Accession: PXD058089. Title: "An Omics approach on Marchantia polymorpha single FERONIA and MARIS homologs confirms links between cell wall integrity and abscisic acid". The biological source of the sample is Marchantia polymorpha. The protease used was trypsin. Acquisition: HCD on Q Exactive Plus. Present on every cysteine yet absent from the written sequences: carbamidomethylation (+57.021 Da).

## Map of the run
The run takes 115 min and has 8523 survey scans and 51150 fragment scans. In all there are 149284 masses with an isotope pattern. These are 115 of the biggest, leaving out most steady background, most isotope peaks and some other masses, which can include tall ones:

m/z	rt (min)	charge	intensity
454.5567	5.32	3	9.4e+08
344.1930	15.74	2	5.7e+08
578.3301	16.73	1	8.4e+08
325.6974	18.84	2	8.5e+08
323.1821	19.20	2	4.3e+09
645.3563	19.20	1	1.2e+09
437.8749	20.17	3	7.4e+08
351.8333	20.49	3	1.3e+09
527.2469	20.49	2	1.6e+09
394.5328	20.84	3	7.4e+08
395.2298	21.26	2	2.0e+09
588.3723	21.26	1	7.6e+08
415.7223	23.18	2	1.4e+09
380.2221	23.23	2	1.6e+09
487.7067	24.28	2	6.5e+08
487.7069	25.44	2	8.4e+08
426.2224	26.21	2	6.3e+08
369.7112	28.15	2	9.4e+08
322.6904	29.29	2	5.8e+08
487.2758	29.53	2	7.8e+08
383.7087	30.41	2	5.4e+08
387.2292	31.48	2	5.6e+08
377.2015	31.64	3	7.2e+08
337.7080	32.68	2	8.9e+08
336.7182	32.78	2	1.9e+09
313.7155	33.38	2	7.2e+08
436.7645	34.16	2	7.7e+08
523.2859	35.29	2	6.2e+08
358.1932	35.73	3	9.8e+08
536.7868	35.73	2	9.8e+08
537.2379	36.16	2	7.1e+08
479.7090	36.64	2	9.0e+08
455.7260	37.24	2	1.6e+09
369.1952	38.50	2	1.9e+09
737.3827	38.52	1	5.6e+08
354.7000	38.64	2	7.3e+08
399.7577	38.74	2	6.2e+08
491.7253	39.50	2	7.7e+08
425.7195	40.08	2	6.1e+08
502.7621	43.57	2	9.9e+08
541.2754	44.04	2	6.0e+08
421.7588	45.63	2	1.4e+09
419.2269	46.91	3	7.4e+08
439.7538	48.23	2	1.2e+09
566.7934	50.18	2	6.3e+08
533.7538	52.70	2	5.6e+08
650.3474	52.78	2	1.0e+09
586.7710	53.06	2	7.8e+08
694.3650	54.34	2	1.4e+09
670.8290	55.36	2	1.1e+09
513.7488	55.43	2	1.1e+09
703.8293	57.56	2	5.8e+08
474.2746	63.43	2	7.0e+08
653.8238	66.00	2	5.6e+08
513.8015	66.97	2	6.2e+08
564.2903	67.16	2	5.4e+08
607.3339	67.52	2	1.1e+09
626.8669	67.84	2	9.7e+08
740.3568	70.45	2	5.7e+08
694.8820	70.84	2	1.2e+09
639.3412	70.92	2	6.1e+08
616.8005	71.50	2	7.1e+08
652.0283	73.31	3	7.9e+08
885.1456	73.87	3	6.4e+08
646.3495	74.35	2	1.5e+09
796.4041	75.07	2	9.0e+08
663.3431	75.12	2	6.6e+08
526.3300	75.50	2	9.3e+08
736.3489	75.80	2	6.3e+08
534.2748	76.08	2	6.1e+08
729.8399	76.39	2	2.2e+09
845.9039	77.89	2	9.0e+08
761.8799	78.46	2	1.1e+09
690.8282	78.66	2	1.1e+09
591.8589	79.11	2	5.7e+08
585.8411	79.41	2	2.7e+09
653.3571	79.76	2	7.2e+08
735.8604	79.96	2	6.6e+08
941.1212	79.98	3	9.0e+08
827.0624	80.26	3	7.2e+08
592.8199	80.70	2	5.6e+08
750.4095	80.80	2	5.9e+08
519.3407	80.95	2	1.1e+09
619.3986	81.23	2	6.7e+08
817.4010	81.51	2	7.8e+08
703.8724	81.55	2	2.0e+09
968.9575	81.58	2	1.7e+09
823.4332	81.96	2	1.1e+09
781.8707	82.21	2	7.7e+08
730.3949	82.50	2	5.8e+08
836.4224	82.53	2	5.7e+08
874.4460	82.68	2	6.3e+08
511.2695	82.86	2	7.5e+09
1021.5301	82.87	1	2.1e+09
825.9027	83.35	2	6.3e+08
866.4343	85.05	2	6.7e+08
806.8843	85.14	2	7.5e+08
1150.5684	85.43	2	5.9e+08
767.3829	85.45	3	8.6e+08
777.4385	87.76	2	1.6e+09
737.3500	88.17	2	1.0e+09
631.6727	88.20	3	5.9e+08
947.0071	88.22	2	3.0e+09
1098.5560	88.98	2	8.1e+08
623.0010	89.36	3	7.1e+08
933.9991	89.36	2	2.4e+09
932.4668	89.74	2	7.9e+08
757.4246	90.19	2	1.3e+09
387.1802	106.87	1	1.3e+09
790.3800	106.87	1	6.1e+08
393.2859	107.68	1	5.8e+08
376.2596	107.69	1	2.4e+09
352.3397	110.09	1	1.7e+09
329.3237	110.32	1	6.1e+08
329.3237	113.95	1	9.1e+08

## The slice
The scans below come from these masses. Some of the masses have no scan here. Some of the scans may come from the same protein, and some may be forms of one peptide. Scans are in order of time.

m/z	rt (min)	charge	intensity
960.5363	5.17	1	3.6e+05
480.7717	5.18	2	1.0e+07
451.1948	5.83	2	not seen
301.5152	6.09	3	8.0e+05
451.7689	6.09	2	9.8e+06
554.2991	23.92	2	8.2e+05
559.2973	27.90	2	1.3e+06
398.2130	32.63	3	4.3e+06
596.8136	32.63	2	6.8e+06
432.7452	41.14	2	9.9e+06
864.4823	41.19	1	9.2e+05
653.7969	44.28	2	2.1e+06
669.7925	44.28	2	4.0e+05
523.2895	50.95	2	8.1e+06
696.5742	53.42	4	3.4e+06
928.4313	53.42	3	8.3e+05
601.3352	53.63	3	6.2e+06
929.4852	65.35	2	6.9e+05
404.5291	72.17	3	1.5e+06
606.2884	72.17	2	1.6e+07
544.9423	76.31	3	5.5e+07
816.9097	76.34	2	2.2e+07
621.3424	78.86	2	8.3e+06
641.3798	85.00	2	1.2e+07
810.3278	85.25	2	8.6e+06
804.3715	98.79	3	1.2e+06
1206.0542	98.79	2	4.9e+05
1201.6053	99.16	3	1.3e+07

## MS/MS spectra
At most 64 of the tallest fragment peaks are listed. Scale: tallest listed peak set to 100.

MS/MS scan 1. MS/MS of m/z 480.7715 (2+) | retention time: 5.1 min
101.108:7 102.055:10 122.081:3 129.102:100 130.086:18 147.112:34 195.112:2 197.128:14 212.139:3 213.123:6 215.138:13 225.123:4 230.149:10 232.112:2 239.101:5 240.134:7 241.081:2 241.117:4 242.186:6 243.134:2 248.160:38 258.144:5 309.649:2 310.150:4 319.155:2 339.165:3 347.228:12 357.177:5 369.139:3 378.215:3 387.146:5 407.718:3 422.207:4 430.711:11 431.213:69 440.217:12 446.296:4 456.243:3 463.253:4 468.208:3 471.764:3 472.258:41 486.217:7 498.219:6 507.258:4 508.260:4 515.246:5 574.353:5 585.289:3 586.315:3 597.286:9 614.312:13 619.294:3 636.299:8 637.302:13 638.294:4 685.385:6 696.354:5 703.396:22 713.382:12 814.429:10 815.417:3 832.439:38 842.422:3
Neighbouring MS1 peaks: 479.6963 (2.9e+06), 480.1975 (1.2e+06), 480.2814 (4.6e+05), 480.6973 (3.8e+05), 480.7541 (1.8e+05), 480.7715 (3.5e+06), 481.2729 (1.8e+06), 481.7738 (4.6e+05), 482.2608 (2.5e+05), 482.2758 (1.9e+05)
Assigned peaks: 101.108 a1 | 102.055 imm. E | 129.102 y1-H2O | 130.086 y1-NH3 | 147.112 y1 | 215.138 y4-NH3(2+) | 230.149 a2 | 240.134 b2-H2O | 241.117 b2-NH3 | 248.160 y2 | 258.144 b2 | 339.165 int(EQV-H2O) | 347.228 y3 | 357.177 int(EQV) | 407.718 b7(2+) | 446.296 y4 | 456.243 int(EQVV) | 471.764 prec-H2O(2+) | 472.258 prec-NH3(2+) | 486.217 int(EEQV) | 498.219 b4-NH3 | 515.246 b4 | 574.353 y5 | 586.315 a5 | 597.286 b5-NH3 | 614.312 b5 | 685.385 y6-H2O | 696.354 b6-NH3 | 703.396 y6 | 713.382 b6 | 814.429 b7 | 815.417 y7-NH3 | 832.439 y7
Best candidate: KEEQVVTK
Chance of being right: 0.99
Protein: VPS9 domain-containing protein (AXG93_4875s1520, A0A176WQ45)

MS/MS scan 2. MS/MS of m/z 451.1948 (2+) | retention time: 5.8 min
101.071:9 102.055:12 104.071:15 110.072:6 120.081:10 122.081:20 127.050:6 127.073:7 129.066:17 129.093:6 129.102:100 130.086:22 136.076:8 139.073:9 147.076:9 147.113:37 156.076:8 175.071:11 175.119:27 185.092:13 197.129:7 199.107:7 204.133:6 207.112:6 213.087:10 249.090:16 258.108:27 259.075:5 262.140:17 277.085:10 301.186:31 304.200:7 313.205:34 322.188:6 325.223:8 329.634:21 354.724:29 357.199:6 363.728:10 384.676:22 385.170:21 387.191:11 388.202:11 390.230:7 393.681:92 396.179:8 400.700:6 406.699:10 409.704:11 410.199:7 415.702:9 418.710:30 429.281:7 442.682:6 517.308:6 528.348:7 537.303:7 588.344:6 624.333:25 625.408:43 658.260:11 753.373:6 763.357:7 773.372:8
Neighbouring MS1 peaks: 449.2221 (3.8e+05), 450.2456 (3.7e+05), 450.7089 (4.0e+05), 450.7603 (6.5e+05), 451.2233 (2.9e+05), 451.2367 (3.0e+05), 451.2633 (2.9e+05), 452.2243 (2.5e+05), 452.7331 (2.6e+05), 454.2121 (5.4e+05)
Assigned peaks: -
Best candidate: none found

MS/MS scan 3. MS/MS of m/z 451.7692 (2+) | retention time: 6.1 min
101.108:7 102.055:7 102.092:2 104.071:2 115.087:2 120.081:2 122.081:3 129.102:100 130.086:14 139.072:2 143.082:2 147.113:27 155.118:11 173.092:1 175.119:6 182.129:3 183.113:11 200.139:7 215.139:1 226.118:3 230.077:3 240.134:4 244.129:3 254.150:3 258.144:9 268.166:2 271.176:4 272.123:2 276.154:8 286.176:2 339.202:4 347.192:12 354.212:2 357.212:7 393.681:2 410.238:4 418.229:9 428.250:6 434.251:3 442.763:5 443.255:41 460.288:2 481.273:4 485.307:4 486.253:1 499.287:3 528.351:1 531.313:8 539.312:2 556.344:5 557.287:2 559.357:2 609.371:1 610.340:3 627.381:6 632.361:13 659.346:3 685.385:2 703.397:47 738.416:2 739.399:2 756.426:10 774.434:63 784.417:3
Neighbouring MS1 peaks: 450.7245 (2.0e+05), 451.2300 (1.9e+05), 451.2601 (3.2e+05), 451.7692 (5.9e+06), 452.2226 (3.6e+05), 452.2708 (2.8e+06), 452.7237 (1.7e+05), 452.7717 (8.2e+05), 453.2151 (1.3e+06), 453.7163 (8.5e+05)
Assigned peaks: 101.108 a1 | 102.055 imm. E | 115.087 int(AA-CO) | 129.102 y1-H2O | 130.086 y1-NH3 | 143.082 int(AA) | 147.113 y1 | 173.092 int(AT) | 182.129 b2-H2O | 183.113 b2-NH3 | 200.139 b2 | 215.139 int(TL) | 226.118 int(AAT-H2O) | 244.129 int(AAT) | 254.150 b3-NH3 | 258.144 y2-H2O | 268.166 int(ATL-H2O) | 271.176 b3 | 272.123 int(AAE) | 276.154 y2 | 286.176 int(ATL) | 347.192 y3 | 354.212 b4-H2O | 357.212 int(AATL) | 418.229 y4 | 442.763 prec-H2O(2+) | 443.255 prec-NH3(2+) | 485.307 b5 | 528.351 a6 | 531.313 y5 | 556.344 b6 | 609.371 b7-H2O | 627.381 b7 | 632.361 y6 | 685.385 y7-H2O | 703.397 y7 | 738.416 b8-H2O | 739.399 b8-NH3 | 756.426 b8 | 774.434 y8
Best candidate: KAATLAAEK
Chance of being right: 0.99
Protein: Gelsolin-like domain-containing protein (Mp_7g09750, A0AAF6BXV9)

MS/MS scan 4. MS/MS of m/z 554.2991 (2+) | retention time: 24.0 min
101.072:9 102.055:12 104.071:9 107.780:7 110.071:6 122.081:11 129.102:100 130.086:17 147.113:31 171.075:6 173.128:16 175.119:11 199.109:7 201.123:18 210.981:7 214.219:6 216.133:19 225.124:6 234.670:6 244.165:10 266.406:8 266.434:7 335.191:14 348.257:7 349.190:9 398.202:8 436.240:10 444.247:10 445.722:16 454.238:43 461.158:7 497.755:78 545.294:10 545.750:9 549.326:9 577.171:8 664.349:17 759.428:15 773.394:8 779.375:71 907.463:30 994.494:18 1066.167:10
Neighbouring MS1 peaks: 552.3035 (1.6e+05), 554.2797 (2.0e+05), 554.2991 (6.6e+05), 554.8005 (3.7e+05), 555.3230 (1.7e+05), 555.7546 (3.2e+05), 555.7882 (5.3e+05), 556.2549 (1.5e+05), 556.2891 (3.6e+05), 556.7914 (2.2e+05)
Assigned peaks: 129.102 y1-H2O | 130.086 y1-NH3 | 147.113 y1 | 173.128 a2 | 201.123 b2 | 216.133 int(SK) | 335.191 y3 | 436.240 y4 | 444.247 b4 | 445.722 y8-NH3(2+) | 454.238 y8(2+) | 497.755 y9(2+) | 545.294 prec-H2O(2+) | 549.326 y5 | 664.349 y6 | 773.394 b7 | 779.375 y7 | 907.463 y8 | 994.494 y9
Best candidate: LSKDDITSTK
Chance of being right: 0.99
Protein: 1-acylglycerol-3-phosphate O-acyltransferase (Mp_3g11880, A0AAF6AZV0)

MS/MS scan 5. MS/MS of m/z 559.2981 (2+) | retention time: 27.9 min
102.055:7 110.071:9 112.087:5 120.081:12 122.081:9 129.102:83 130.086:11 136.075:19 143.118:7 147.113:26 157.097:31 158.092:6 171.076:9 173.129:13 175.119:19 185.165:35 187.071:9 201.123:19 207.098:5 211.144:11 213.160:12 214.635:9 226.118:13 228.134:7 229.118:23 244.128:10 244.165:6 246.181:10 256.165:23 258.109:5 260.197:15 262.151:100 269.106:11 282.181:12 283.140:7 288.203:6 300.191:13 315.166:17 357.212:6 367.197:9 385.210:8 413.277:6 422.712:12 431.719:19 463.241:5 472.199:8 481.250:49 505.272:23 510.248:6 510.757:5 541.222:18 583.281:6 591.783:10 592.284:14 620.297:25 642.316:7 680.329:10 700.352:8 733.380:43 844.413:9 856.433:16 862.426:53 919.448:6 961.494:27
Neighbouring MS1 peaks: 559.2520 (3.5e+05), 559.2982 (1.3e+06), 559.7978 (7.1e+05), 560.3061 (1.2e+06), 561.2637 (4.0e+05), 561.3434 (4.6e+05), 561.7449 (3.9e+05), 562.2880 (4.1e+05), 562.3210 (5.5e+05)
Assigned peaks: 102.055 imm. E | 112.087 imm. R-NH3 | 129.102 a2 | 157.097 b2 | 158.092 y1-NH3 | 175.119 y1 | 201.123 int(VE-CO) | 229.118 int(VE) | 244.128 int(DK) | 256.165 b3 | 262.151 y2 | 357.212 a4 | 367.197 y6(2+) | 385.210 b4 | 422.712 y7-H2O(2+) | 431.719 y7(2+) | 463.241 b9-H2O(2+) | 481.250 y8(2+) | 505.272 y4 | 620.297 y5 | 733.380 y6 | 844.413 y7-H2O | 856.433 b8 | 862.426 y7 | 961.494 y8
Best candidate: GVVELDKDSR
Chance of being right: 0.99
Protein: 15-cis-phytoene synthase (AXG93_1433s1430, A0A176WA12)

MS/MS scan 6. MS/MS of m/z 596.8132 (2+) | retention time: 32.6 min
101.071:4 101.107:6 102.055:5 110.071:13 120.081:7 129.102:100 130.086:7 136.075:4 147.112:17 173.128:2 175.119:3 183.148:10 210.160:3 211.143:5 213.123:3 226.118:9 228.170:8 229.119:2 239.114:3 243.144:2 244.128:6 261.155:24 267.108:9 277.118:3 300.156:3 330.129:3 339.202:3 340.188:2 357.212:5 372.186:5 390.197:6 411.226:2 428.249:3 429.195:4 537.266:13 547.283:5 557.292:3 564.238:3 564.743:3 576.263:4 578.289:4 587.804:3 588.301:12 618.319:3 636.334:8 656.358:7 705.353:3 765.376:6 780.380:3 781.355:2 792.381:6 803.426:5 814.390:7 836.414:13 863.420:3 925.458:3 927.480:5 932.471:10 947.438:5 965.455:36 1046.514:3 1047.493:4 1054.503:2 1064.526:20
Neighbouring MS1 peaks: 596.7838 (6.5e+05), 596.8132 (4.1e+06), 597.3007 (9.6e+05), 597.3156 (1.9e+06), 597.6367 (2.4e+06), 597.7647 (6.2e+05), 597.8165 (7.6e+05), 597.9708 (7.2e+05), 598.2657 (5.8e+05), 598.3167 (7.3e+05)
Assigned peaks: 101.107 a1 | 102.055 imm. E | 120.081 imm. F | 129.102 y1-H2O | 130.086 y1-NH3 | 147.112 y1 | 210.160 b2-H2O | 211.143 b2-NH3 | 228.170 b2 | 229.119 int(VE) | 243.144 y2-H2O | 244.128 y2-NH3 | 261.155 y2 | 277.118 int(FE) | 300.156 int(VEA) | 330.129 int(EAE) | 339.202 b3-H2O | 340.188 b3-NH3 | 357.212 b3 | 372.186 y3-H2O | 390.197 y3 | 411.226 b4-NH3 | 428.249 b4 | 429.195 int(VEAE) | 537.266 y4 | 557.292 b5 | 587.804 prec-H2O(2+) | 588.301 prec-NH3(2+) | 618.319 y5-H2O | 636.334 y5 | 656.358 b6 | 765.376 y6 | 803.426 b7 | 836.414 y7 | 932.471 b8 | 947.438 y8-H2O | 965.455 y8 | 1046.514 b9 | 1047.493 y9-NH3 | 1064.526 y9
Best candidate: KVEAEVFENK
Chance of being right: 0.99
Protein: Gelsolin-like domain-containing protein (Mp_7g09750, A0AAF6BXV9)

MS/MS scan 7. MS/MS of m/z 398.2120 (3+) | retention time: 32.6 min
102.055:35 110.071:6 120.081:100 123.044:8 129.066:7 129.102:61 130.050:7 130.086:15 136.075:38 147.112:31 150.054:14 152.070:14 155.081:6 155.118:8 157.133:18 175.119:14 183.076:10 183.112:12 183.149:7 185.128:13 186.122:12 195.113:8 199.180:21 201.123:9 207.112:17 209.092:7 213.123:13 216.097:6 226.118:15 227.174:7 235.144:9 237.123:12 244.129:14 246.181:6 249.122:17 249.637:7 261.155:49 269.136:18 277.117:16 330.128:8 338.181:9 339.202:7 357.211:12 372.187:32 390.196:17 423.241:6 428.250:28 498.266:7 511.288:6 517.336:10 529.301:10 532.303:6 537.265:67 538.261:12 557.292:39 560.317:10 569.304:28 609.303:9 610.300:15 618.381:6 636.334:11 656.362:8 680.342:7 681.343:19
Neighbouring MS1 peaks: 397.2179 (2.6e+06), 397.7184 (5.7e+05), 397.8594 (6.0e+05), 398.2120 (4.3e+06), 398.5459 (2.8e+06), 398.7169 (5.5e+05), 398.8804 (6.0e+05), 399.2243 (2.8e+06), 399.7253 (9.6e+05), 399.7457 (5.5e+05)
The same neutral mass as scan 6, at another charge and at about the same time. The peaks in common include scan 6's b4, b5, b6, y1, y2, y3, y4 and y5.
Assigned peaks: 102.055 imm. E | 120.081 imm. F | 129.102 y1-H2O | 130.086 y1-NH3 | 147.112 y1 | 244.129 y2-NH3 | 249.122 int(FE-CO) | 261.155 y2 | 269.136 y4(2+) | 277.117 int(FE) | 330.128 int(EAE) | 339.202 b3-H2O | 357.211 b3 | 372.187 y3-H2O | 390.196 y3 | 428.250 b4 | 537.265 y4 | 557.292 b5 | 636.334 y5 | 656.362 b6
Best candidate: KVEAEVFENK
Chance of being right: 0.99
Protein: Gelsolin-like domain-containing protein (Mp_7g09750, A0AAF6BXV9)

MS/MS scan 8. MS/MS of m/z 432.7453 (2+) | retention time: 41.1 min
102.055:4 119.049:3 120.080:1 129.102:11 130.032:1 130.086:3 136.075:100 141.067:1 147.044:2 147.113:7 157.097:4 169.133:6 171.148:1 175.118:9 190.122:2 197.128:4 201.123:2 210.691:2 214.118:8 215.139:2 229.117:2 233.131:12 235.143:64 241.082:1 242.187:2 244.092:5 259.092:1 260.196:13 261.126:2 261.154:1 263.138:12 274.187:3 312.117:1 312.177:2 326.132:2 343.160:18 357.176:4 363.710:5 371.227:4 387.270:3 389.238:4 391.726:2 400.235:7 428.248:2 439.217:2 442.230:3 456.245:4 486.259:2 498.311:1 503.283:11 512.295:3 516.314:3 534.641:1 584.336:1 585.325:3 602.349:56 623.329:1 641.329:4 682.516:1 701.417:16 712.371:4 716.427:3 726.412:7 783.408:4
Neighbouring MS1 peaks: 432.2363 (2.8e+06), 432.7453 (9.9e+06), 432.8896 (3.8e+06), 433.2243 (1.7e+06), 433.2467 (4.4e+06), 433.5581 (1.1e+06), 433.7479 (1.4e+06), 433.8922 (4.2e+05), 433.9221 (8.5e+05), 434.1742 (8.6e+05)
Assigned peaks: 102.055 imm. E | 129.102 y1-H2O | 130.086 y1-NH3 | 136.075 imm. Y | 147.113 y1 | 214.118 int(VN) | 235.143 a2 | 242.187 y2-H2O | 244.092 int(NE) | 260.196 y2 | 263.138 b2 | 343.160 int(VNE) | 357.176 int(NEL) | 371.227 y3-H2O | 389.238 y3 | 442.230 int(VVNE) | 456.245 int(VNEL) | 486.259 y4-NH3 | 503.283 y4 | 584.336 y5-H2O | 585.325 y5-NH3 | 602.349 y5 | 701.417 y6
Best candidate: YVVNELK
Chance of being right: 0.99
Protein: Glycosyltransferase (AXG93_673s1340, A0A176WIL1)

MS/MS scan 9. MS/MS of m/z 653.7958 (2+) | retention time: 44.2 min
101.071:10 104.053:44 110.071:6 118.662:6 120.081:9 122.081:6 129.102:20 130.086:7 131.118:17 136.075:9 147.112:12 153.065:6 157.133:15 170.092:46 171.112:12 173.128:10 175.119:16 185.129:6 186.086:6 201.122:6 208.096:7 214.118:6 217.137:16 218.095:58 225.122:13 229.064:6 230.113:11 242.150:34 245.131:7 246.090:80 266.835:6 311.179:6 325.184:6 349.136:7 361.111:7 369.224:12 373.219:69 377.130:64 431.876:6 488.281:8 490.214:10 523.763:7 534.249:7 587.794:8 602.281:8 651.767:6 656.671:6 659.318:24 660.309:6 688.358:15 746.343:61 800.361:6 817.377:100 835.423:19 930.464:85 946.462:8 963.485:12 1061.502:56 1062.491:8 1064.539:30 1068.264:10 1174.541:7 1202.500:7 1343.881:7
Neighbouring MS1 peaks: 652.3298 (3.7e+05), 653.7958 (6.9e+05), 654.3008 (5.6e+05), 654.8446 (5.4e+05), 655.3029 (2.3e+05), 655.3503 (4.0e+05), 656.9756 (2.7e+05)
Assigned peaks: 104.053 imm. M | 157.133 int(LA-CO) | 175.119 y1 | 185.129 int(LA) | 217.137 int(ML-CO) | 218.095 a2 | 229.064 b2-NH3 | 245.131 int(ML) | 246.090 b2 | 349.136 a3 | 373.219 y3 | 377.130 b3 | 490.214 b4 | 746.343 y7 | 817.377 y8 | 930.464 y9 | 1061.502 y10 | 1174.541 y11-H2O
Best candidate: NMMLASGNDPTR
Chance of being right: 0.99
Protein: t-SNARE coiled-coil homology domain-containing protein (AXG93_4382s1140, A0A176VNL5)

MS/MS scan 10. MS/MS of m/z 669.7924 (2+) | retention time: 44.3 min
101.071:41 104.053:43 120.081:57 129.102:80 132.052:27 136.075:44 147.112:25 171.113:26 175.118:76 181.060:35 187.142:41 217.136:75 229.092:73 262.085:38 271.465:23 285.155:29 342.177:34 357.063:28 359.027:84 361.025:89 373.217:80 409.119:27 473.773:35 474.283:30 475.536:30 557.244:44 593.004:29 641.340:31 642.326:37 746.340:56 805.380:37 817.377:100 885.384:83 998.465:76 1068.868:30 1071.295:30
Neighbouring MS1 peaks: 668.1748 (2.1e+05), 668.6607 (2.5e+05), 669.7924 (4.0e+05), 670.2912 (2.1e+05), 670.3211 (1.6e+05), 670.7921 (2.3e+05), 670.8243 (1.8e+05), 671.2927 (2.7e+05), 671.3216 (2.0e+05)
Compared with scan 9, the neutral mass is about 31.99 Da heavier. Shared peaks include scan 9's y1, y3, y7 and y8. Moved by the same mass: scan 9's b3 to 409.119.
Assigned peaks: 104.053 imm. M | 175.118 y1 | 262.085 b2 | 373.217 y3 | 409.119 b3 | 746.340 y7 | 817.377 y8
Best candidate: NM(ox)M(ox)LASGNDPTR
Chance of being right: 0.99
Protein: t-SNARE coiled-coil homology domain-containing protein (AXG93_4382s1140, A0A176VNL5)

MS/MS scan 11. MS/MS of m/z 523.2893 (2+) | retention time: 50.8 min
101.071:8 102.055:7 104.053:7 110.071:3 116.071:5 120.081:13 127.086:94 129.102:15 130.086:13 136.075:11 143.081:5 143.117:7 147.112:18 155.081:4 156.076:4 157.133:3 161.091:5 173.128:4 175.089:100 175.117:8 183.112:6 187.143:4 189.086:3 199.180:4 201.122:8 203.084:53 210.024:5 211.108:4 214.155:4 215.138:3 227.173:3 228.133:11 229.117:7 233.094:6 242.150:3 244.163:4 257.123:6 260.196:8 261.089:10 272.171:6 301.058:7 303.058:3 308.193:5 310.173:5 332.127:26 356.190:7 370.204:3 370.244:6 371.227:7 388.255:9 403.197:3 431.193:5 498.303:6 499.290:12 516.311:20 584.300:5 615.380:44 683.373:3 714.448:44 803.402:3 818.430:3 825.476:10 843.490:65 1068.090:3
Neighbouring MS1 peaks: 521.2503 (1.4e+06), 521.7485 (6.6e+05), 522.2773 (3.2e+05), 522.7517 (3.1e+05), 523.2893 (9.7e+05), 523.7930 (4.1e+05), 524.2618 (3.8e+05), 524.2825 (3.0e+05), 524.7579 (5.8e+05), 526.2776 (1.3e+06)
Assigned peaks: 101.071 imm. Q | 102.055 imm. E | 104.053 imm. M | 129.102 y1-H2O | 130.086 y1-NH3 | 147.112 y1 | 175.089 a2 | 201.122 int(EV-CO) | 203.084 b2 | 211.108 int(EV-H2O) | 214.155 int(QL-CO) | 228.133 int(VQ) | 229.117 int(EV) | 233.094 int(ME-CO) | 242.150 int(QL) | 257.123 int(QQ) | 260.196 y2 | 261.089 int(ME) | 308.193 y5(2+) | 332.127 b3 | 356.190 int(VQQ) | 370.204 int(QQL) | 370.244 y3-H2O | 371.227 y3-NH3 | 388.255 y3 | 403.197 a4 | 431.193 b4 | 498.303 y4-H2O | 499.290 y4-NH3 | 516.311 y4 | 615.380 y5 | 714.448 y6 | 825.476 y7-H2O | 843.490 y7
Best candidate: AMEVVQQLK
Chance of being right: 0.99
Protein: Gelsolin-like domain-containing protein (Mp_7g09750, A0AAF6BXV9)

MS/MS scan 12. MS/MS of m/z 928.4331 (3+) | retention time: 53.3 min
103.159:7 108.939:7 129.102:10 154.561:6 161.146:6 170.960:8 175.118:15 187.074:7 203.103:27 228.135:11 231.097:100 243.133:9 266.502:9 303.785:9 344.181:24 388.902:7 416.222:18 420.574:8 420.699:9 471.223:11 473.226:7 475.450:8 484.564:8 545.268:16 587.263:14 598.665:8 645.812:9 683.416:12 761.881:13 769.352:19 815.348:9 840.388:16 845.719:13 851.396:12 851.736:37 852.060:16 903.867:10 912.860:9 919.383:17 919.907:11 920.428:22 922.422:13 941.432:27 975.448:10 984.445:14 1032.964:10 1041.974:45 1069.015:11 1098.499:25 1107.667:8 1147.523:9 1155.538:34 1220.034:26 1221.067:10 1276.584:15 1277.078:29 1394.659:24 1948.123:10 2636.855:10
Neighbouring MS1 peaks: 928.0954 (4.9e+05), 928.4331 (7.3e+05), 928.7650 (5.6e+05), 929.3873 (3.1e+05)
Assigned peaks: 175.118 y1 | 203.103 a2 | 228.135 int(NL) | 231.097 b2 | 243.133 int(EL) | 344.181 b3 | 416.222 y4 | 420.699 y8(2+) | 471.223 y9(2+) | 473.226 b4 | 545.268 y5 | 587.263 b5 | 761.881 y14(2+) | 769.352 y7 | 840.388 y8 | 851.396 y23(3+) | 851.736 y23(3+)+i | 922.422 prec-NH3(3+) | 941.432 y9 | 975.448 y18-H2O(2+) | 984.445 y18(2+) | 1032.964 y19-H2O(2+) | 1041.974 y19(2+) | 1098.499 y20(2+) | 1155.538 y21(2+) | 1220.034 y22(2+) | 1276.584 y23(2+) | 1277.078 y23(2+)+i | 1394.659 y13
Best candidate: TELENLDESNDKPNEITASHEGSPR isolated at M+1
Chance of being right: 0.99
Protein: VPS9 domain-containing protein (AXG93_4875s1520, A0A176WQ45)

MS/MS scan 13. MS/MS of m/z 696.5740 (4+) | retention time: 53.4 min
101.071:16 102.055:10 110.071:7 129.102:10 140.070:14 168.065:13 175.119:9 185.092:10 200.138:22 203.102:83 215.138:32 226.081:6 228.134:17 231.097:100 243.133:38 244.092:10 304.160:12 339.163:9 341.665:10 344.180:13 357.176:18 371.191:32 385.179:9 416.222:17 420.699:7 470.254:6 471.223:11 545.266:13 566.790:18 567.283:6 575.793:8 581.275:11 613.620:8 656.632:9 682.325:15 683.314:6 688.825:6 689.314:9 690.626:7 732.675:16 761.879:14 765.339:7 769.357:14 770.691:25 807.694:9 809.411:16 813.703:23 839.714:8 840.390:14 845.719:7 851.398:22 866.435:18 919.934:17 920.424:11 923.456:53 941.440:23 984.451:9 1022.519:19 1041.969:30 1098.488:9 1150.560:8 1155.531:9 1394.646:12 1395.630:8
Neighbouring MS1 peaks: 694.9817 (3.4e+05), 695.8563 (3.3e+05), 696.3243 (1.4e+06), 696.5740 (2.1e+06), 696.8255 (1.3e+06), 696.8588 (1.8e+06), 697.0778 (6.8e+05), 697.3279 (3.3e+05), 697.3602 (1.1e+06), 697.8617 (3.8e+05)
Assigned peaks: 102.055 imm. E | 110.071 imm. H | 175.119 y1 | 185.092 int(SP) | 200.138 int(NL-CO) | 203.102 a2 | 215.138 int(IT) | 226.081 int(EN-H2O) | 228.134 int(NL) | 231.097 b2 | 243.133 int(EL) | 244.092 int(EN) | 339.163 int(LEN-H2O) | 341.665 y6(2+) | 344.180 b3 | 357.176 int(LEN) | 385.179 y7(2+) | 416.222 y4 | 420.699 y8(2+) | 471.223 y9(2+) | 545.266 y5 | 613.620 y17(3+) | 656.632 y18(3+) | 682.325 y6 | 683.314 b6-NH3 | 688.825 y13-H2O(2+) | 689.314 y13-NH3(2+) | 732.675 y20(3+) | 761.879 y14(2+) | 769.357 y7 | 770.691 y21(3+) | 813.703 y22(3+) | 840.390 y8 | 851.398 y23(3+) | 919.934 y17(2+) | 941.440 y9 | 984.451 y18(2+) | 1041.969 y19(2+) | 1155.531 y21(2+) | 1394.646 y13
Best candidate: TELENLDESNDKPNEITASHEGSPR isolated at M+1
Chance of being right: 0.98
Protein: VPS9 domain-containing protein (AXG93_4875s1520, A0A176WQ45)

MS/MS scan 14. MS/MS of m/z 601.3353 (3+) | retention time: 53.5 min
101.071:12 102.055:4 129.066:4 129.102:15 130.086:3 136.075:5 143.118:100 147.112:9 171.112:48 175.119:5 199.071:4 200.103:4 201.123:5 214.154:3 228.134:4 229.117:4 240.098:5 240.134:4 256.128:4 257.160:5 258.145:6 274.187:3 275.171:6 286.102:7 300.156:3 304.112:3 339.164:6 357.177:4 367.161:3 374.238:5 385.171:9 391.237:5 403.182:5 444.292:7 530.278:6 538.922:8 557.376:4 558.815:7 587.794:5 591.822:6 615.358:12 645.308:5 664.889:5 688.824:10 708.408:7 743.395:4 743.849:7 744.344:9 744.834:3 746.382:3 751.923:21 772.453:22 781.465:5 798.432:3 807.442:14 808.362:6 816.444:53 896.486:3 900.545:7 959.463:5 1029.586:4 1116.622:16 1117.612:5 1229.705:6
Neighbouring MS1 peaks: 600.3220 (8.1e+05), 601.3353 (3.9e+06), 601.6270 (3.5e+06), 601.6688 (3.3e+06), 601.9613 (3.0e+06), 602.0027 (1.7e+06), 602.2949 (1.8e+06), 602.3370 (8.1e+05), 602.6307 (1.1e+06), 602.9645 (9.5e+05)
Assigned peaks: 101.071 imm. Q | 102.055 imm. E | 129.102 y1-H2O | 130.086 y1-NH3 | 143.118 a2 | 147.112 y1 | 171.112 b2 | 201.123 int(IS) | 228.134 int(VQ) | 229.117 int(VE) | 257.160 y2-H2O | 258.145 y2-NH3 | 275.171 y2 | 286.102 int(ESS-H2O) | 300.156 b3 | 304.112 int(ESS) | 374.238 y3 | 403.182 int(VESS) | 558.815 y10(2+) | 615.358 y11(2+) | 664.889 y12(2+) | 708.408 y13(2+) | 751.923 y14(2+) | 772.453 y7 | 807.442 y15-H2O(2+) | 816.444 y15(2+) | 900.545 y8 | 1029.586 y9 | 1116.622 y10 | 1229.705 y11
Best candidate: AVESSVISEKPSTIVQK
Chance of being right: 0.99
Protein: VPS9 domain-containing protein (AXG93_4875s1520, A0A176WQ45)
Looks chimeric with: VAQQSDDYDSHLGIVR (3+, m/z 601.63): 175.119 y1 | 274.187 y2 | 444.292 y4 | 557.376 y5 | 781.465 y7 | 896.486 y8

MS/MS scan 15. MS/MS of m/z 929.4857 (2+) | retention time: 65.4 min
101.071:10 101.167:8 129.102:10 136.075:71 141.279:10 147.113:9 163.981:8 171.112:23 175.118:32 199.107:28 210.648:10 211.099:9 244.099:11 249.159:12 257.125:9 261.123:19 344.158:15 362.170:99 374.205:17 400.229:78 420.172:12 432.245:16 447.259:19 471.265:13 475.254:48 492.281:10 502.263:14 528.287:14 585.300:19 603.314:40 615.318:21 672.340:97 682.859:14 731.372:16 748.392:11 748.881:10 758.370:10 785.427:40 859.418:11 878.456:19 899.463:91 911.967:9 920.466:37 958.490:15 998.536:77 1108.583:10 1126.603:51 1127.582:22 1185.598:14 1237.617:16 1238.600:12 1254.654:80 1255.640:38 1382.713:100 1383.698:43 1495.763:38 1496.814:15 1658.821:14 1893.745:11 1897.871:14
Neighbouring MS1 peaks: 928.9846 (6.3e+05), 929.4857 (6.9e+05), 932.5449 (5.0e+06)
Assigned peaks: 101.071 imm. Q | 136.075 imm. Y | 171.112 a2 | 175.118 y1 | 199.107 b2 | 257.125 int(QQ) | 261.123 int(PY) | 344.158 b3-H2O | 362.170 b3 | 374.205 int(PYI) | 400.229 y4 | 447.259 a4 | 471.265 y5 | 475.254 b4 | 502.263 int(PYIQ) | 528.287 y6 | 585.300 b5-H2O | 603.314 b5 | 615.318 y7 | 672.340 y8 | 682.859 y14-H2O(2+) | 731.372 b6 | 748.392 y15(2+) | 785.427 y9 | 859.418 b7 | 878.456 y17(2+) | 899.463 y10 | 920.466 prec-NH3(2+) | 958.490 b8 | 998.536 y11 | 1108.583 y12-H2O | 1126.603 y12 | 1237.617 y13-NH3 | 1254.654 y13 | 1382.713 y14
Best candidate: TPYIQQQVNIGSGAPGAR isolated at M+1
Chance of being right: 0.99
Protein: 1-acylglycerol-3-phosphate O-acyltransferase (Mp_3g11880, A0AAF6AZV0)

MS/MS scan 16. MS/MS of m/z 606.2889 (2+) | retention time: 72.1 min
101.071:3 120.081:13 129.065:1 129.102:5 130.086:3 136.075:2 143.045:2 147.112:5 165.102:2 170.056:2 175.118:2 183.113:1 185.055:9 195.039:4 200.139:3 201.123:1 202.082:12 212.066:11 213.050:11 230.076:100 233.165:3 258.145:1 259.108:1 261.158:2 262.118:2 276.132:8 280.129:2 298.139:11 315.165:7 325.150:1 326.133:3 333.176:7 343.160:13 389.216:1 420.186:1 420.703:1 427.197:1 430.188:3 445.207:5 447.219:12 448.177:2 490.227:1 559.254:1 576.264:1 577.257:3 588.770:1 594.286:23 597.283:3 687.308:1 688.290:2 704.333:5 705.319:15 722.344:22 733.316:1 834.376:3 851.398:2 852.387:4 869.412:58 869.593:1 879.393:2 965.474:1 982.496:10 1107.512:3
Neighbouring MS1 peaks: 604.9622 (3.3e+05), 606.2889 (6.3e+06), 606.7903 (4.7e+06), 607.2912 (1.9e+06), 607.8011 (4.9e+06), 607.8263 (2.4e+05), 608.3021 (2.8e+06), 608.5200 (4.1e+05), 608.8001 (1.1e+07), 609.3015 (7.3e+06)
Assigned peaks: 101.071 imm. Q | 120.081 imm. F | 129.102 y1-H2O | 130.086 y1-NH3 | 147.112 y1 | 202.082 a2 | 212.066 b2-H2O | 213.050 b2-NH3 | 230.076 b2 | 233.165 int(IF-CO) | 258.145 y2-H2O | 261.158 int(IF) | 262.118 int(FN) | 276.132 int(FQ) | 315.165 a3 | 325.150 b3-H2O | 326.133 b3-NH3 | 333.176 y3 | 343.160 b3 | 389.216 int(IFQ) | 430.188 y4-NH3 | 447.219 y4 | 490.227 b4 | 577.257 y5-NH3 | 594.286 y5 | 597.283 prec-H2O(2+) | 704.333 y6-H2O | 705.319 y6-NH3 | 722.344 y6 | 851.398 y7-H2O | 852.387 y7-NH3 | 869.412 y7 | 879.393 b7 | 965.474 y8-NH3 | 982.496 y8
Best candidate: DNIFQFNGEK
Chance of being right: 0.99
Protein: Gelsolin-like domain-containing protein (Mp_7g09750, A0AAF6BXV9)

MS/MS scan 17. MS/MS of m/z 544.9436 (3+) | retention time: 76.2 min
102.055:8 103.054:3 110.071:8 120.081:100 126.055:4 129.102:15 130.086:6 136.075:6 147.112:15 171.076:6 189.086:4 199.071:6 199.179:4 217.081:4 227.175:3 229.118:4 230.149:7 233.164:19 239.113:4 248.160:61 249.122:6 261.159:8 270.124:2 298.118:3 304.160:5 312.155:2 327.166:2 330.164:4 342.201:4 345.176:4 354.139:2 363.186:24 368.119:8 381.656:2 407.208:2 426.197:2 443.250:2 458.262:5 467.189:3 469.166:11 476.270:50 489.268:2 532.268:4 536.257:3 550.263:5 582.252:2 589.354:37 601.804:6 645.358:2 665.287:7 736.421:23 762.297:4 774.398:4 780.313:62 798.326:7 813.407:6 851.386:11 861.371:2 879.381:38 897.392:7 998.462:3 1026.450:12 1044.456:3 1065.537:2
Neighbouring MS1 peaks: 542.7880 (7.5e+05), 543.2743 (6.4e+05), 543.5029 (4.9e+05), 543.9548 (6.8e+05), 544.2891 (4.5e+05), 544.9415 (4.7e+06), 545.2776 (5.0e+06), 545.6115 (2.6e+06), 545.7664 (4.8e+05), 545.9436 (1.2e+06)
Assigned peaks: 102.055 a1 | 110.071 imm. H | 120.081 imm. F | 129.102 y1-H2O | 130.086 y1-NH3 | 147.112 y1 | 189.086 a2 | 199.071 b2-H2O | 199.179 int(IL-CO) | 217.081 b2 | 227.175 int(IL) | 229.118 int(LD) | 230.149 y2-H2O | 233.164 int(FI-CO) | 239.113 int(TH) | 248.160 y2 | 261.159 int(FI) | 312.155 b3-H2O | 330.164 b3 | 342.201 int(ILD) | 345.176 y3-H2O | 354.139 int(THD) | 363.186 y3 | 368.119 int(HDD) | 443.250 int(ILDT) | 458.262 y4-H2O | 467.189 int(HDDV) | 469.166 int(THDD) | 476.270 y4 | 489.268 int(FILD) | 550.263 b5-H2O | 589.354 y5 | 601.804 y10(2+) | 665.287 b6-H2O | 736.421 y6 | 780.313 b7-H2O | 798.326 b7 | 879.381 b8-H2O | 897.392 b8 | 1026.450 b9-H2O | 1044.456 b9 | 1065.537 y9
Best candidate: ESLTHDDVFILDTK
Chance of being right: 0.99
Protein: Gelsolin-like domain-containing protein (Mp_7g09750, A0AAF6BXV9)

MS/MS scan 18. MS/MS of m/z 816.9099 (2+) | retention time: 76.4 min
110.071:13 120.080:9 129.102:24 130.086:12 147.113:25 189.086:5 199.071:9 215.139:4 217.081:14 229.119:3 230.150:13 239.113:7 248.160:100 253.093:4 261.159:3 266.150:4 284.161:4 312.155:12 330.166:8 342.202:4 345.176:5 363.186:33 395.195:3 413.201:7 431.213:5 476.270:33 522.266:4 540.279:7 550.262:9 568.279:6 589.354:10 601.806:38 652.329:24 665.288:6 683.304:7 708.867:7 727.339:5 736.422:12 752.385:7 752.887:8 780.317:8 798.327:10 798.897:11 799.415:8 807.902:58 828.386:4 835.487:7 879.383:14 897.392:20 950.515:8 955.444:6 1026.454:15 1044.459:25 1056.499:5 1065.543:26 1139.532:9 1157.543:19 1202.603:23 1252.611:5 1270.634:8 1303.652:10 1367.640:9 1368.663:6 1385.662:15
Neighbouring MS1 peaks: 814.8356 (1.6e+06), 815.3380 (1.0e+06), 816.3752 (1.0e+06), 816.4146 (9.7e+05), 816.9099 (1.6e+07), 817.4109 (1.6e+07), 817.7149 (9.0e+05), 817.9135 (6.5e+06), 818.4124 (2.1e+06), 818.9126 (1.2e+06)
The same neutral mass as scan 17, in a different charge state and at about the same time. Recurring here: that scan's y1, y2, y3, y4, y5, y6, y9 and y10(2+).
Assigned peaks: 110.071 imm. H | 120.080 imm. F | 129.102 y1-H2O | 130.086 y1-NH3 | 147.113 y1 | 189.086 a2 | 199.071 b2-H2O | 215.139 int(LT) | 217.081 b2 | 229.119 int(LD) | 230.150 y2-H2O | 239.113 int(TH) | 248.160 y2 | 253.093 int(HD) | 261.159 int(FI) | 312.155 b3-H2O | 330.166 b3 | 342.202 int(ILD) | 345.176 y3-H2O | 363.186 y3 | 413.201 b4-H2O | 431.213 b4 | 476.270 y4 | 550.262 b5-H2O | 589.354 y5 | 601.806 y10(2+) | 652.329 y11(2+) | 665.288 b6-H2O | 683.304 b6 | 708.867 y12(2+) | 736.422 y6 | 752.385 y13(2+) | 752.887 y13(2+)+i | 780.317 b7-H2O | 798.327 b7 | 807.902 prec-H2O(2+) | 835.487 y7 | 879.383 b8-H2O | 897.392 b8 | 950.515 y8 | 1026.454 b9-H2O | 1044.459 b9 | 1065.543 y9 | 1139.532 b10-H2O | 1157.543 b10 | 1202.603 y10 | 1252.611 b11-H2O | 1270.634 b11 | 1303.652 y11 | 1367.640 b12-H2O | 1385.662 b12
Best candidate: ESLTHDDVFILDTK
Chance of being right: 0.99
Protein: Gelsolin-like domain-containing protein (Mp_7g09750, A0AAF6BXV9)

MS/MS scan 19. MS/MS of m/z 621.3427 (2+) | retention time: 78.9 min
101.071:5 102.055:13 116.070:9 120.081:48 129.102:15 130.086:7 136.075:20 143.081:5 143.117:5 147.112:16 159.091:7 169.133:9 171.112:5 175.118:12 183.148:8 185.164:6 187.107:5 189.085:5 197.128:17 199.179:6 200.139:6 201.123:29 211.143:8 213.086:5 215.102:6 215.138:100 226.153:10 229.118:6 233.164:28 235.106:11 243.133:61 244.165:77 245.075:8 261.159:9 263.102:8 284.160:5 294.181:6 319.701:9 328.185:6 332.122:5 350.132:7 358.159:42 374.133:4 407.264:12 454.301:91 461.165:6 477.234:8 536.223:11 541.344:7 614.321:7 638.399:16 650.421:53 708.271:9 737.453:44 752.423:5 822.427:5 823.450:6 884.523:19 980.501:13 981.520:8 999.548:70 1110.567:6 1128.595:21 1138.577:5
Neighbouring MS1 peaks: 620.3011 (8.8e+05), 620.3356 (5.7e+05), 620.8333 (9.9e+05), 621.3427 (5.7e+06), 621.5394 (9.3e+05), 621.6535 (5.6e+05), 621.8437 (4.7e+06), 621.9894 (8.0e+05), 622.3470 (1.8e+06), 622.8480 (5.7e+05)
Assigned peaks: 102.055 imm. E | 120.081 imm. F | 129.102 y1-H2O | 130.086 y1-NH3 | 147.112 y1 | 169.133 int(PV-CO) | 183.148 int(PL-CO) | 197.128 int(PV) | 211.143 int(PL) | 215.138 a2 | 226.153 y2-H2O | 235.106 int(FS) | 243.133 b2 | 244.165 y2 | 245.075 int(ED) | 263.102 int(DF) | 284.160 int(SPV) | 294.181 int(PVP) | 332.122 int(DFS-H2O) | 350.132 int(DFS) | 358.159 b3 | 407.264 int(PVPL) | 454.301 y4 | 650.421 y6 | 737.453 y7 | 884.523 y8 | 980.501 b9-H2O | 999.548 y9 | 1128.595 y10
Best candidate: IEDFSPVPLPK
Chance of being right: 0.99
Protein: Gelsolin-like domain-containing protein (Mp_7g09750, A0AAF6BXV9)

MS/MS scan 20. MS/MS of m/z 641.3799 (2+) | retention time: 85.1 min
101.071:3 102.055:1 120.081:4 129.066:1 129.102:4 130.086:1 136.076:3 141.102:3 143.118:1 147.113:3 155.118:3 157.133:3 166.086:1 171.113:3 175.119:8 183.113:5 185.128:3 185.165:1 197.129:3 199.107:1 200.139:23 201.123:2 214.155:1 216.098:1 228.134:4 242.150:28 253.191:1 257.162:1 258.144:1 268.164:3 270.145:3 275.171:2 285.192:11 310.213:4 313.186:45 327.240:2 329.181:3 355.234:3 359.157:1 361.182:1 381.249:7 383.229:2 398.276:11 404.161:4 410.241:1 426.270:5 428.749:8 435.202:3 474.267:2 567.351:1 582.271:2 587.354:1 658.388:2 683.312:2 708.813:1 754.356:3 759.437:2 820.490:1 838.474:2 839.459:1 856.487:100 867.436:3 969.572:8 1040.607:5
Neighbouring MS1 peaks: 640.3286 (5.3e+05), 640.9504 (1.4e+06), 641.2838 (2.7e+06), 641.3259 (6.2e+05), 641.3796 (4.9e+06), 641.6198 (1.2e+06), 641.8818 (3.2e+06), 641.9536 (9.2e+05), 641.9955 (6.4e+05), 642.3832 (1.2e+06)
Assigned peaks: 101.071 a2 | 129.066 b2 | 143.118 int(GL-CO) | 157.133 int(LA-CO) | 171.113 int(GL) | 175.119 y1 | 185.128 int(LA) | 199.107 int(PT) | 214.155 a3 | 242.150 b3 | 270.145 int(PTA) | 285.192 a4 | 313.186 b4 | 355.234 int(GLAI) | 361.182 y3 | 383.229 int(AIPT) | 398.276 a5 | 426.270 b5 | 428.749 y8(2+) | 474.267 y4 | 567.351 int(PTAILA) | 587.354 y5 | 658.388 y6 | 759.437 y7 | 838.474 y8-H2O | 839.459 y8-NH3 | 856.487 y8 | 969.572 y9 | 1040.607 y10
Best candidate: AGLAIPTAILADR
Chance of being right: 0.99
Protein: Glycosyltransferase (AXG93_673s1340, A0A176WIL1)

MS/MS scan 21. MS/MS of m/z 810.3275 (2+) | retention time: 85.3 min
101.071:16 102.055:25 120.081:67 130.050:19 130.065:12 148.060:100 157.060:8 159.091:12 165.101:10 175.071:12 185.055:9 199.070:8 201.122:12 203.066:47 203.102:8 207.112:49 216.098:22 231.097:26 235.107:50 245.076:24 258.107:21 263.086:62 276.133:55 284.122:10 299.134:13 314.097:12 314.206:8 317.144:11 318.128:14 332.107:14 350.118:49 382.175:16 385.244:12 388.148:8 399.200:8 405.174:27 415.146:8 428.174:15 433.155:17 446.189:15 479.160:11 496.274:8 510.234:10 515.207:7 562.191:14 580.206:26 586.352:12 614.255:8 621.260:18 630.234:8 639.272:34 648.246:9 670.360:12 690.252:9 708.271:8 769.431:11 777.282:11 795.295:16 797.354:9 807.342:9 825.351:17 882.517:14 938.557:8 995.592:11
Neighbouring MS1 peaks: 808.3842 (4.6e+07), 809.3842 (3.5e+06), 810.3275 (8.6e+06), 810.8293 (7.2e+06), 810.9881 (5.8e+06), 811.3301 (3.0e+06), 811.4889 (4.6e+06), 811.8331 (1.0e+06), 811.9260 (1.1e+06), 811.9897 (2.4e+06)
Assigned peaks: 101.071 imm. Q | 102.055 imm. E | 120.081 imm. F | 130.050 y1-H2O | 148.060 y1 | 159.091 imm. W | 175.071 int(SD-CO) | 185.055 int(SD-H2O) | 203.066 int(SD) | 203.102 int(TE-CO) | 207.112 a2 | 216.098 int(SQ) | 231.097 int(TE) | 235.107 b2 | 245.076 y2-H2O | 258.107 int(QE) | 263.086 y2 | 276.133 int(FQ) | 299.134 int(SQT-H2O) | 317.144 int(SQT) | 318.128 int(TES) | 332.107 y3-H2O | 350.118 y3 | 382.175 b3 | 405.174 int(FQE) | 433.155 int(TESD) | 446.189 int(SQTE) | 479.160 y4 | 510.234 b4 | 562.191 y5-H2O | 580.206 y5 | 621.260 b5-H2O | 639.272 b5 | 690.252 y6-H2O | 708.271 y6 | 777.282 y7-H2O | 795.295 y7 | 797.354 a6 | 807.342 b6-H2O | 825.351 b6
Best candidate: SFFQEWSQTESDE
Chance of being right: 0.99
Protein: Gelsolin-like domain-containing protein (Mp_7g09750, A0AAF6BXV9)
Looks chimeric with: SLLAIQGPLAAPTLQK (2+, m/z 810.99): 201.122 b2 | 314.206 b3 | 385.244 b4 | 586.352 y5 | 938.557 y9

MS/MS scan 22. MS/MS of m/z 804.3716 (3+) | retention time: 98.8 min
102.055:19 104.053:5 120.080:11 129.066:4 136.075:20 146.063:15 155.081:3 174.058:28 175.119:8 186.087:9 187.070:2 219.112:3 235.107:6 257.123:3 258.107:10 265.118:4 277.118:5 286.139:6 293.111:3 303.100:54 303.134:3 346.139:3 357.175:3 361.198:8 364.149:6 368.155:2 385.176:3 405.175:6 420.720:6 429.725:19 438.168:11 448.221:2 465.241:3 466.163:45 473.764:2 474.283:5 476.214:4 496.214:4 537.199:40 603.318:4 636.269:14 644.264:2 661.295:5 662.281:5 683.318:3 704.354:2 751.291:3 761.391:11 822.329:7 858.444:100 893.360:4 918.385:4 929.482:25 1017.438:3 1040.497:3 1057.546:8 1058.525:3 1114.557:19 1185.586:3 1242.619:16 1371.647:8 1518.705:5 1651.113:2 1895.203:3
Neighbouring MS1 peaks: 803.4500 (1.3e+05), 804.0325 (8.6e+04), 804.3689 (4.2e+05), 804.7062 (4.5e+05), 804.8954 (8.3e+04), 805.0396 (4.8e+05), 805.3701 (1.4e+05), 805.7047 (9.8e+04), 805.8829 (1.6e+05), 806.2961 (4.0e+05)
Assigned peaks: 102.055 imm. E | 104.053 imm. M | 120.080 imm. F | 129.066 int(GA) | 136.075 imm. Y | 146.063 a1 | 155.081 int(PG) | 174.058 b1 | 175.119 y1 | 186.087 int(GQ) | 187.070 int(DA) | 219.112 int(AF) | 235.107 int(YA) | 257.123 int(AGQ) | 258.107 int(DAA) | 265.118 int(EY-CO) | 277.118 int(FE) | 286.139 int(AVD) | 293.111 int(EY) | 303.100 b2 | 346.139 int(EYA-H2O) | 357.175 int(AVDA) | 361.198 y2 | 364.149 int(EYA) | 405.175 int(DAAF) | 420.720 y7-H2O(2+) | 429.725 y7(2+) | 438.168 a3 | 465.241 y8(2+) | 466.163 b3 | 474.283 y3 | 537.199 b4 | 603.318 y4 | 636.269 b5 | 751.291 b6 | 761.391 y6 | 822.329 b7 | 858.444 y7 | 893.360 b8 | 929.482 y8 | 1040.497 y9-NH3 | 1057.546 y9 | 1114.557 y10 | 1185.586 y11 | 1242.619 y12 | 1371.647 y13 | 1518.705 y14
Best candidate: (ac)-MEYAVDAAFEGAGQAPGTEIWR
Chance of being right: 0.99
Protein: Gelsolin-like domain-containing protein (Mp_7g09750, A0AAF6BXV9)

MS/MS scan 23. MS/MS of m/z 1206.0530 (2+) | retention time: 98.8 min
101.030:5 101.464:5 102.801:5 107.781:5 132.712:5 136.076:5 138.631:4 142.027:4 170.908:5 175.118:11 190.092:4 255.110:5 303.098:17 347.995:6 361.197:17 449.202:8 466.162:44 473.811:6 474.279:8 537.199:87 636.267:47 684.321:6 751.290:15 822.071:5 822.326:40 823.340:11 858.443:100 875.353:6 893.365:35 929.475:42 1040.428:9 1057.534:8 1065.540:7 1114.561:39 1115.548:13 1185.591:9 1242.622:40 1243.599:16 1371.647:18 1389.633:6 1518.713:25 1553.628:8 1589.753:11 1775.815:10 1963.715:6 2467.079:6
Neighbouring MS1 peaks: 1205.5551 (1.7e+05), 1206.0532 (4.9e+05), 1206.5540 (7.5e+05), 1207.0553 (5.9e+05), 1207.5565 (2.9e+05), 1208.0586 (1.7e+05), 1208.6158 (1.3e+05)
The same neutral mass as scan 22, at another charge and at about the same time. The peaks in common include that scan's y7, y8, y9, y10, y11, y12, y13 and y14.
Assigned peaks: 136.076 imm. Y | 175.118 y1 | 303.098 b2 | 361.197 y2 | 449.202 int(YAVD) | 466.162 b3 | 474.279 y3 | 537.199 b4 | 636.267 b5 | 751.290 b6 | 822.326 b7 | 858.443 y7 | 875.353 b8-H2O | 893.365 b8 | 929.475 y8 | 1040.428 b9 | 1057.534 y9 | 1114.561 y10 | 1185.591 y11 | 1242.622 y12 | 1371.647 y13 | 1518.713 y14 | 1553.628 b15 | 1589.753 y15 | 1775.815 y17
Best candidate: (ac)-MEYAVDAAFEGAGQAPGTEIWR
Chance of being right: 0.99
Protein: Gelsolin-like domain-containing protein (Mp_7g09750, A0AAF6BXV9)

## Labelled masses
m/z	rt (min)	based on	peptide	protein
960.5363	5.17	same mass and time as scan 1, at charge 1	KEEQVVTK	VPS9 domain-containing protein (A0A176WQ45)
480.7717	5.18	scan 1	KEEQVVTK	VPS9 domain-containing protein (A0A176WQ45)
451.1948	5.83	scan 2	unknown	-
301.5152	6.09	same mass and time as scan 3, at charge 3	KAATLAAEK	Gelsolin-like domain-containing protein (A0AAF6BXV9)
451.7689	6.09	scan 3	KAATLAAEK	Gelsolin-like domain-containing protein (A0AAF6BXV9)
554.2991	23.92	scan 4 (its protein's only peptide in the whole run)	LSKDDITSTK	1-acylglycerol-3-phosphate O-acyltransferase (A0AAF6AZV0) (rests on one peptide)
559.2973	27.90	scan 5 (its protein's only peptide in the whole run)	GVVELDKDSR	15-cis-phytoene synthase (A0A176WA12) (rests on one peptide)
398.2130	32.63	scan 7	KVEAEVFENK	Gelsolin-like domain-containing protein (A0AAF6BXV9)
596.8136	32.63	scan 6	KVEAEVFENK	Gelsolin-like domain-containing protein (A0AAF6BXV9)
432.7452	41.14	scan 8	YVVNELK	Glycosyltransferase (A0A176WIL1)
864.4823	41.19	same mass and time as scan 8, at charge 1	YVVNELK	Glycosyltransferase (A0A176WIL1)
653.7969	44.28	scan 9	NMMLASGNDPTR	t-SNARE coiled-coil homology domain-containing protein (A0A176VNL5)
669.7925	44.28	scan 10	NM(ox)M(ox)LASGNDPTR	t-SNARE coiled-coil homology domain-containing protein (A0A176VNL5)
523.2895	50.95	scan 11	AMEVVQQLK	Gelsolin-like domain-containing protein (A0AAF6BXV9)
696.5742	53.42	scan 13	TELENLDESNDKPNEITASHEGSPR isolated at M+1	VPS9 domain-containing protein (A0A176WQ45)
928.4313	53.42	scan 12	TELENLDESNDKPNEITASHEGSPR isolated at M+1	VPS9 domain-containing protein (A0A176WQ45)
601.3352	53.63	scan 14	AVESSVISEKPSTIVQK	VPS9 domain-containing protein (A0A176WQ45)
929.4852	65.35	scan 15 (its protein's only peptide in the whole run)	TPYIQQQVNIGSGAPGAR isolated at M+1	1-acylglycerol-3-phosphate O-acyltransferase (A0AAF6AZV0) (rests on one peptide)
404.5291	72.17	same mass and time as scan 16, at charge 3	DNIFQFNGEK	Gelsolin-like domain-containing protein (A0AAF6BXV9)
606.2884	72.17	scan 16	DNIFQFNGEK	Gelsolin-like domain-containing protein (A0AAF6BXV9)
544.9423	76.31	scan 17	ESLTHDDVFILDTK	Gelsolin-like domain-containing protein (A0AAF6BXV9)
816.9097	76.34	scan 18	ESLTHDDVFILDTK	Gelsolin-like domain-containing protein (A0AAF6BXV9)
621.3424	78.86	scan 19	IEDFSPVPLPK	Gelsolin-like domain-containing protein (A0AAF6BXV9)
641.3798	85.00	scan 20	AGLAIPTAILADR	Glycosyltransferase (A0A176WIL1)
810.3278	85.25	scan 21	SFFQEWSQTESDE	Gelsolin-like domain-containing protein (A0AAF6BXV9)
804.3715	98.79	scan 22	(ac)-MEYAVDAAFEGAGQAPGTEIWR	Gelsolin-like domain-containing protein (A0AAF6BXV9)
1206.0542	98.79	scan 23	(ac)-MEYAVDAAFEGAGQAPGTEIWR	Gelsolin-like domain-containing protein (A0AAF6BXV9)
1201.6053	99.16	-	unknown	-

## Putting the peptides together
- Scans 1, 12, 13 and 14: 3 peptides of VPS9 domain-containing protein (AXG93_4875s1520, A0A176WQ45). These scans cover residues 317-324, 398-414 and 569-593 of its 605 residues.
- Scans 3, 6, 7, 11, 16, 17, 18, 19, 21, 22 and 23: 8 peptides of Gelsolin-like domain-containing protein (Mp_7g09750, A0AAF6BXV9). These scans cover residues 1-33, 128-137, 158-181, 190-198, 296-304 and 331-343 of its 343 residues.
- Scans 4 and 15: 2 peptides of 1-acylglycerol-3-phosphate O-acyltransferase (Mp_3g11880, A0AAF6AZV0). These scans cover residues 63-80 and 405-414 of its 417 residues.
- Scans 8 and 20: 2 peptides of Glycosyltransferase (AXG93_673s1340, A0A176WIL1). These scans cover residues 121-133 and 422-428 of its 513 residues.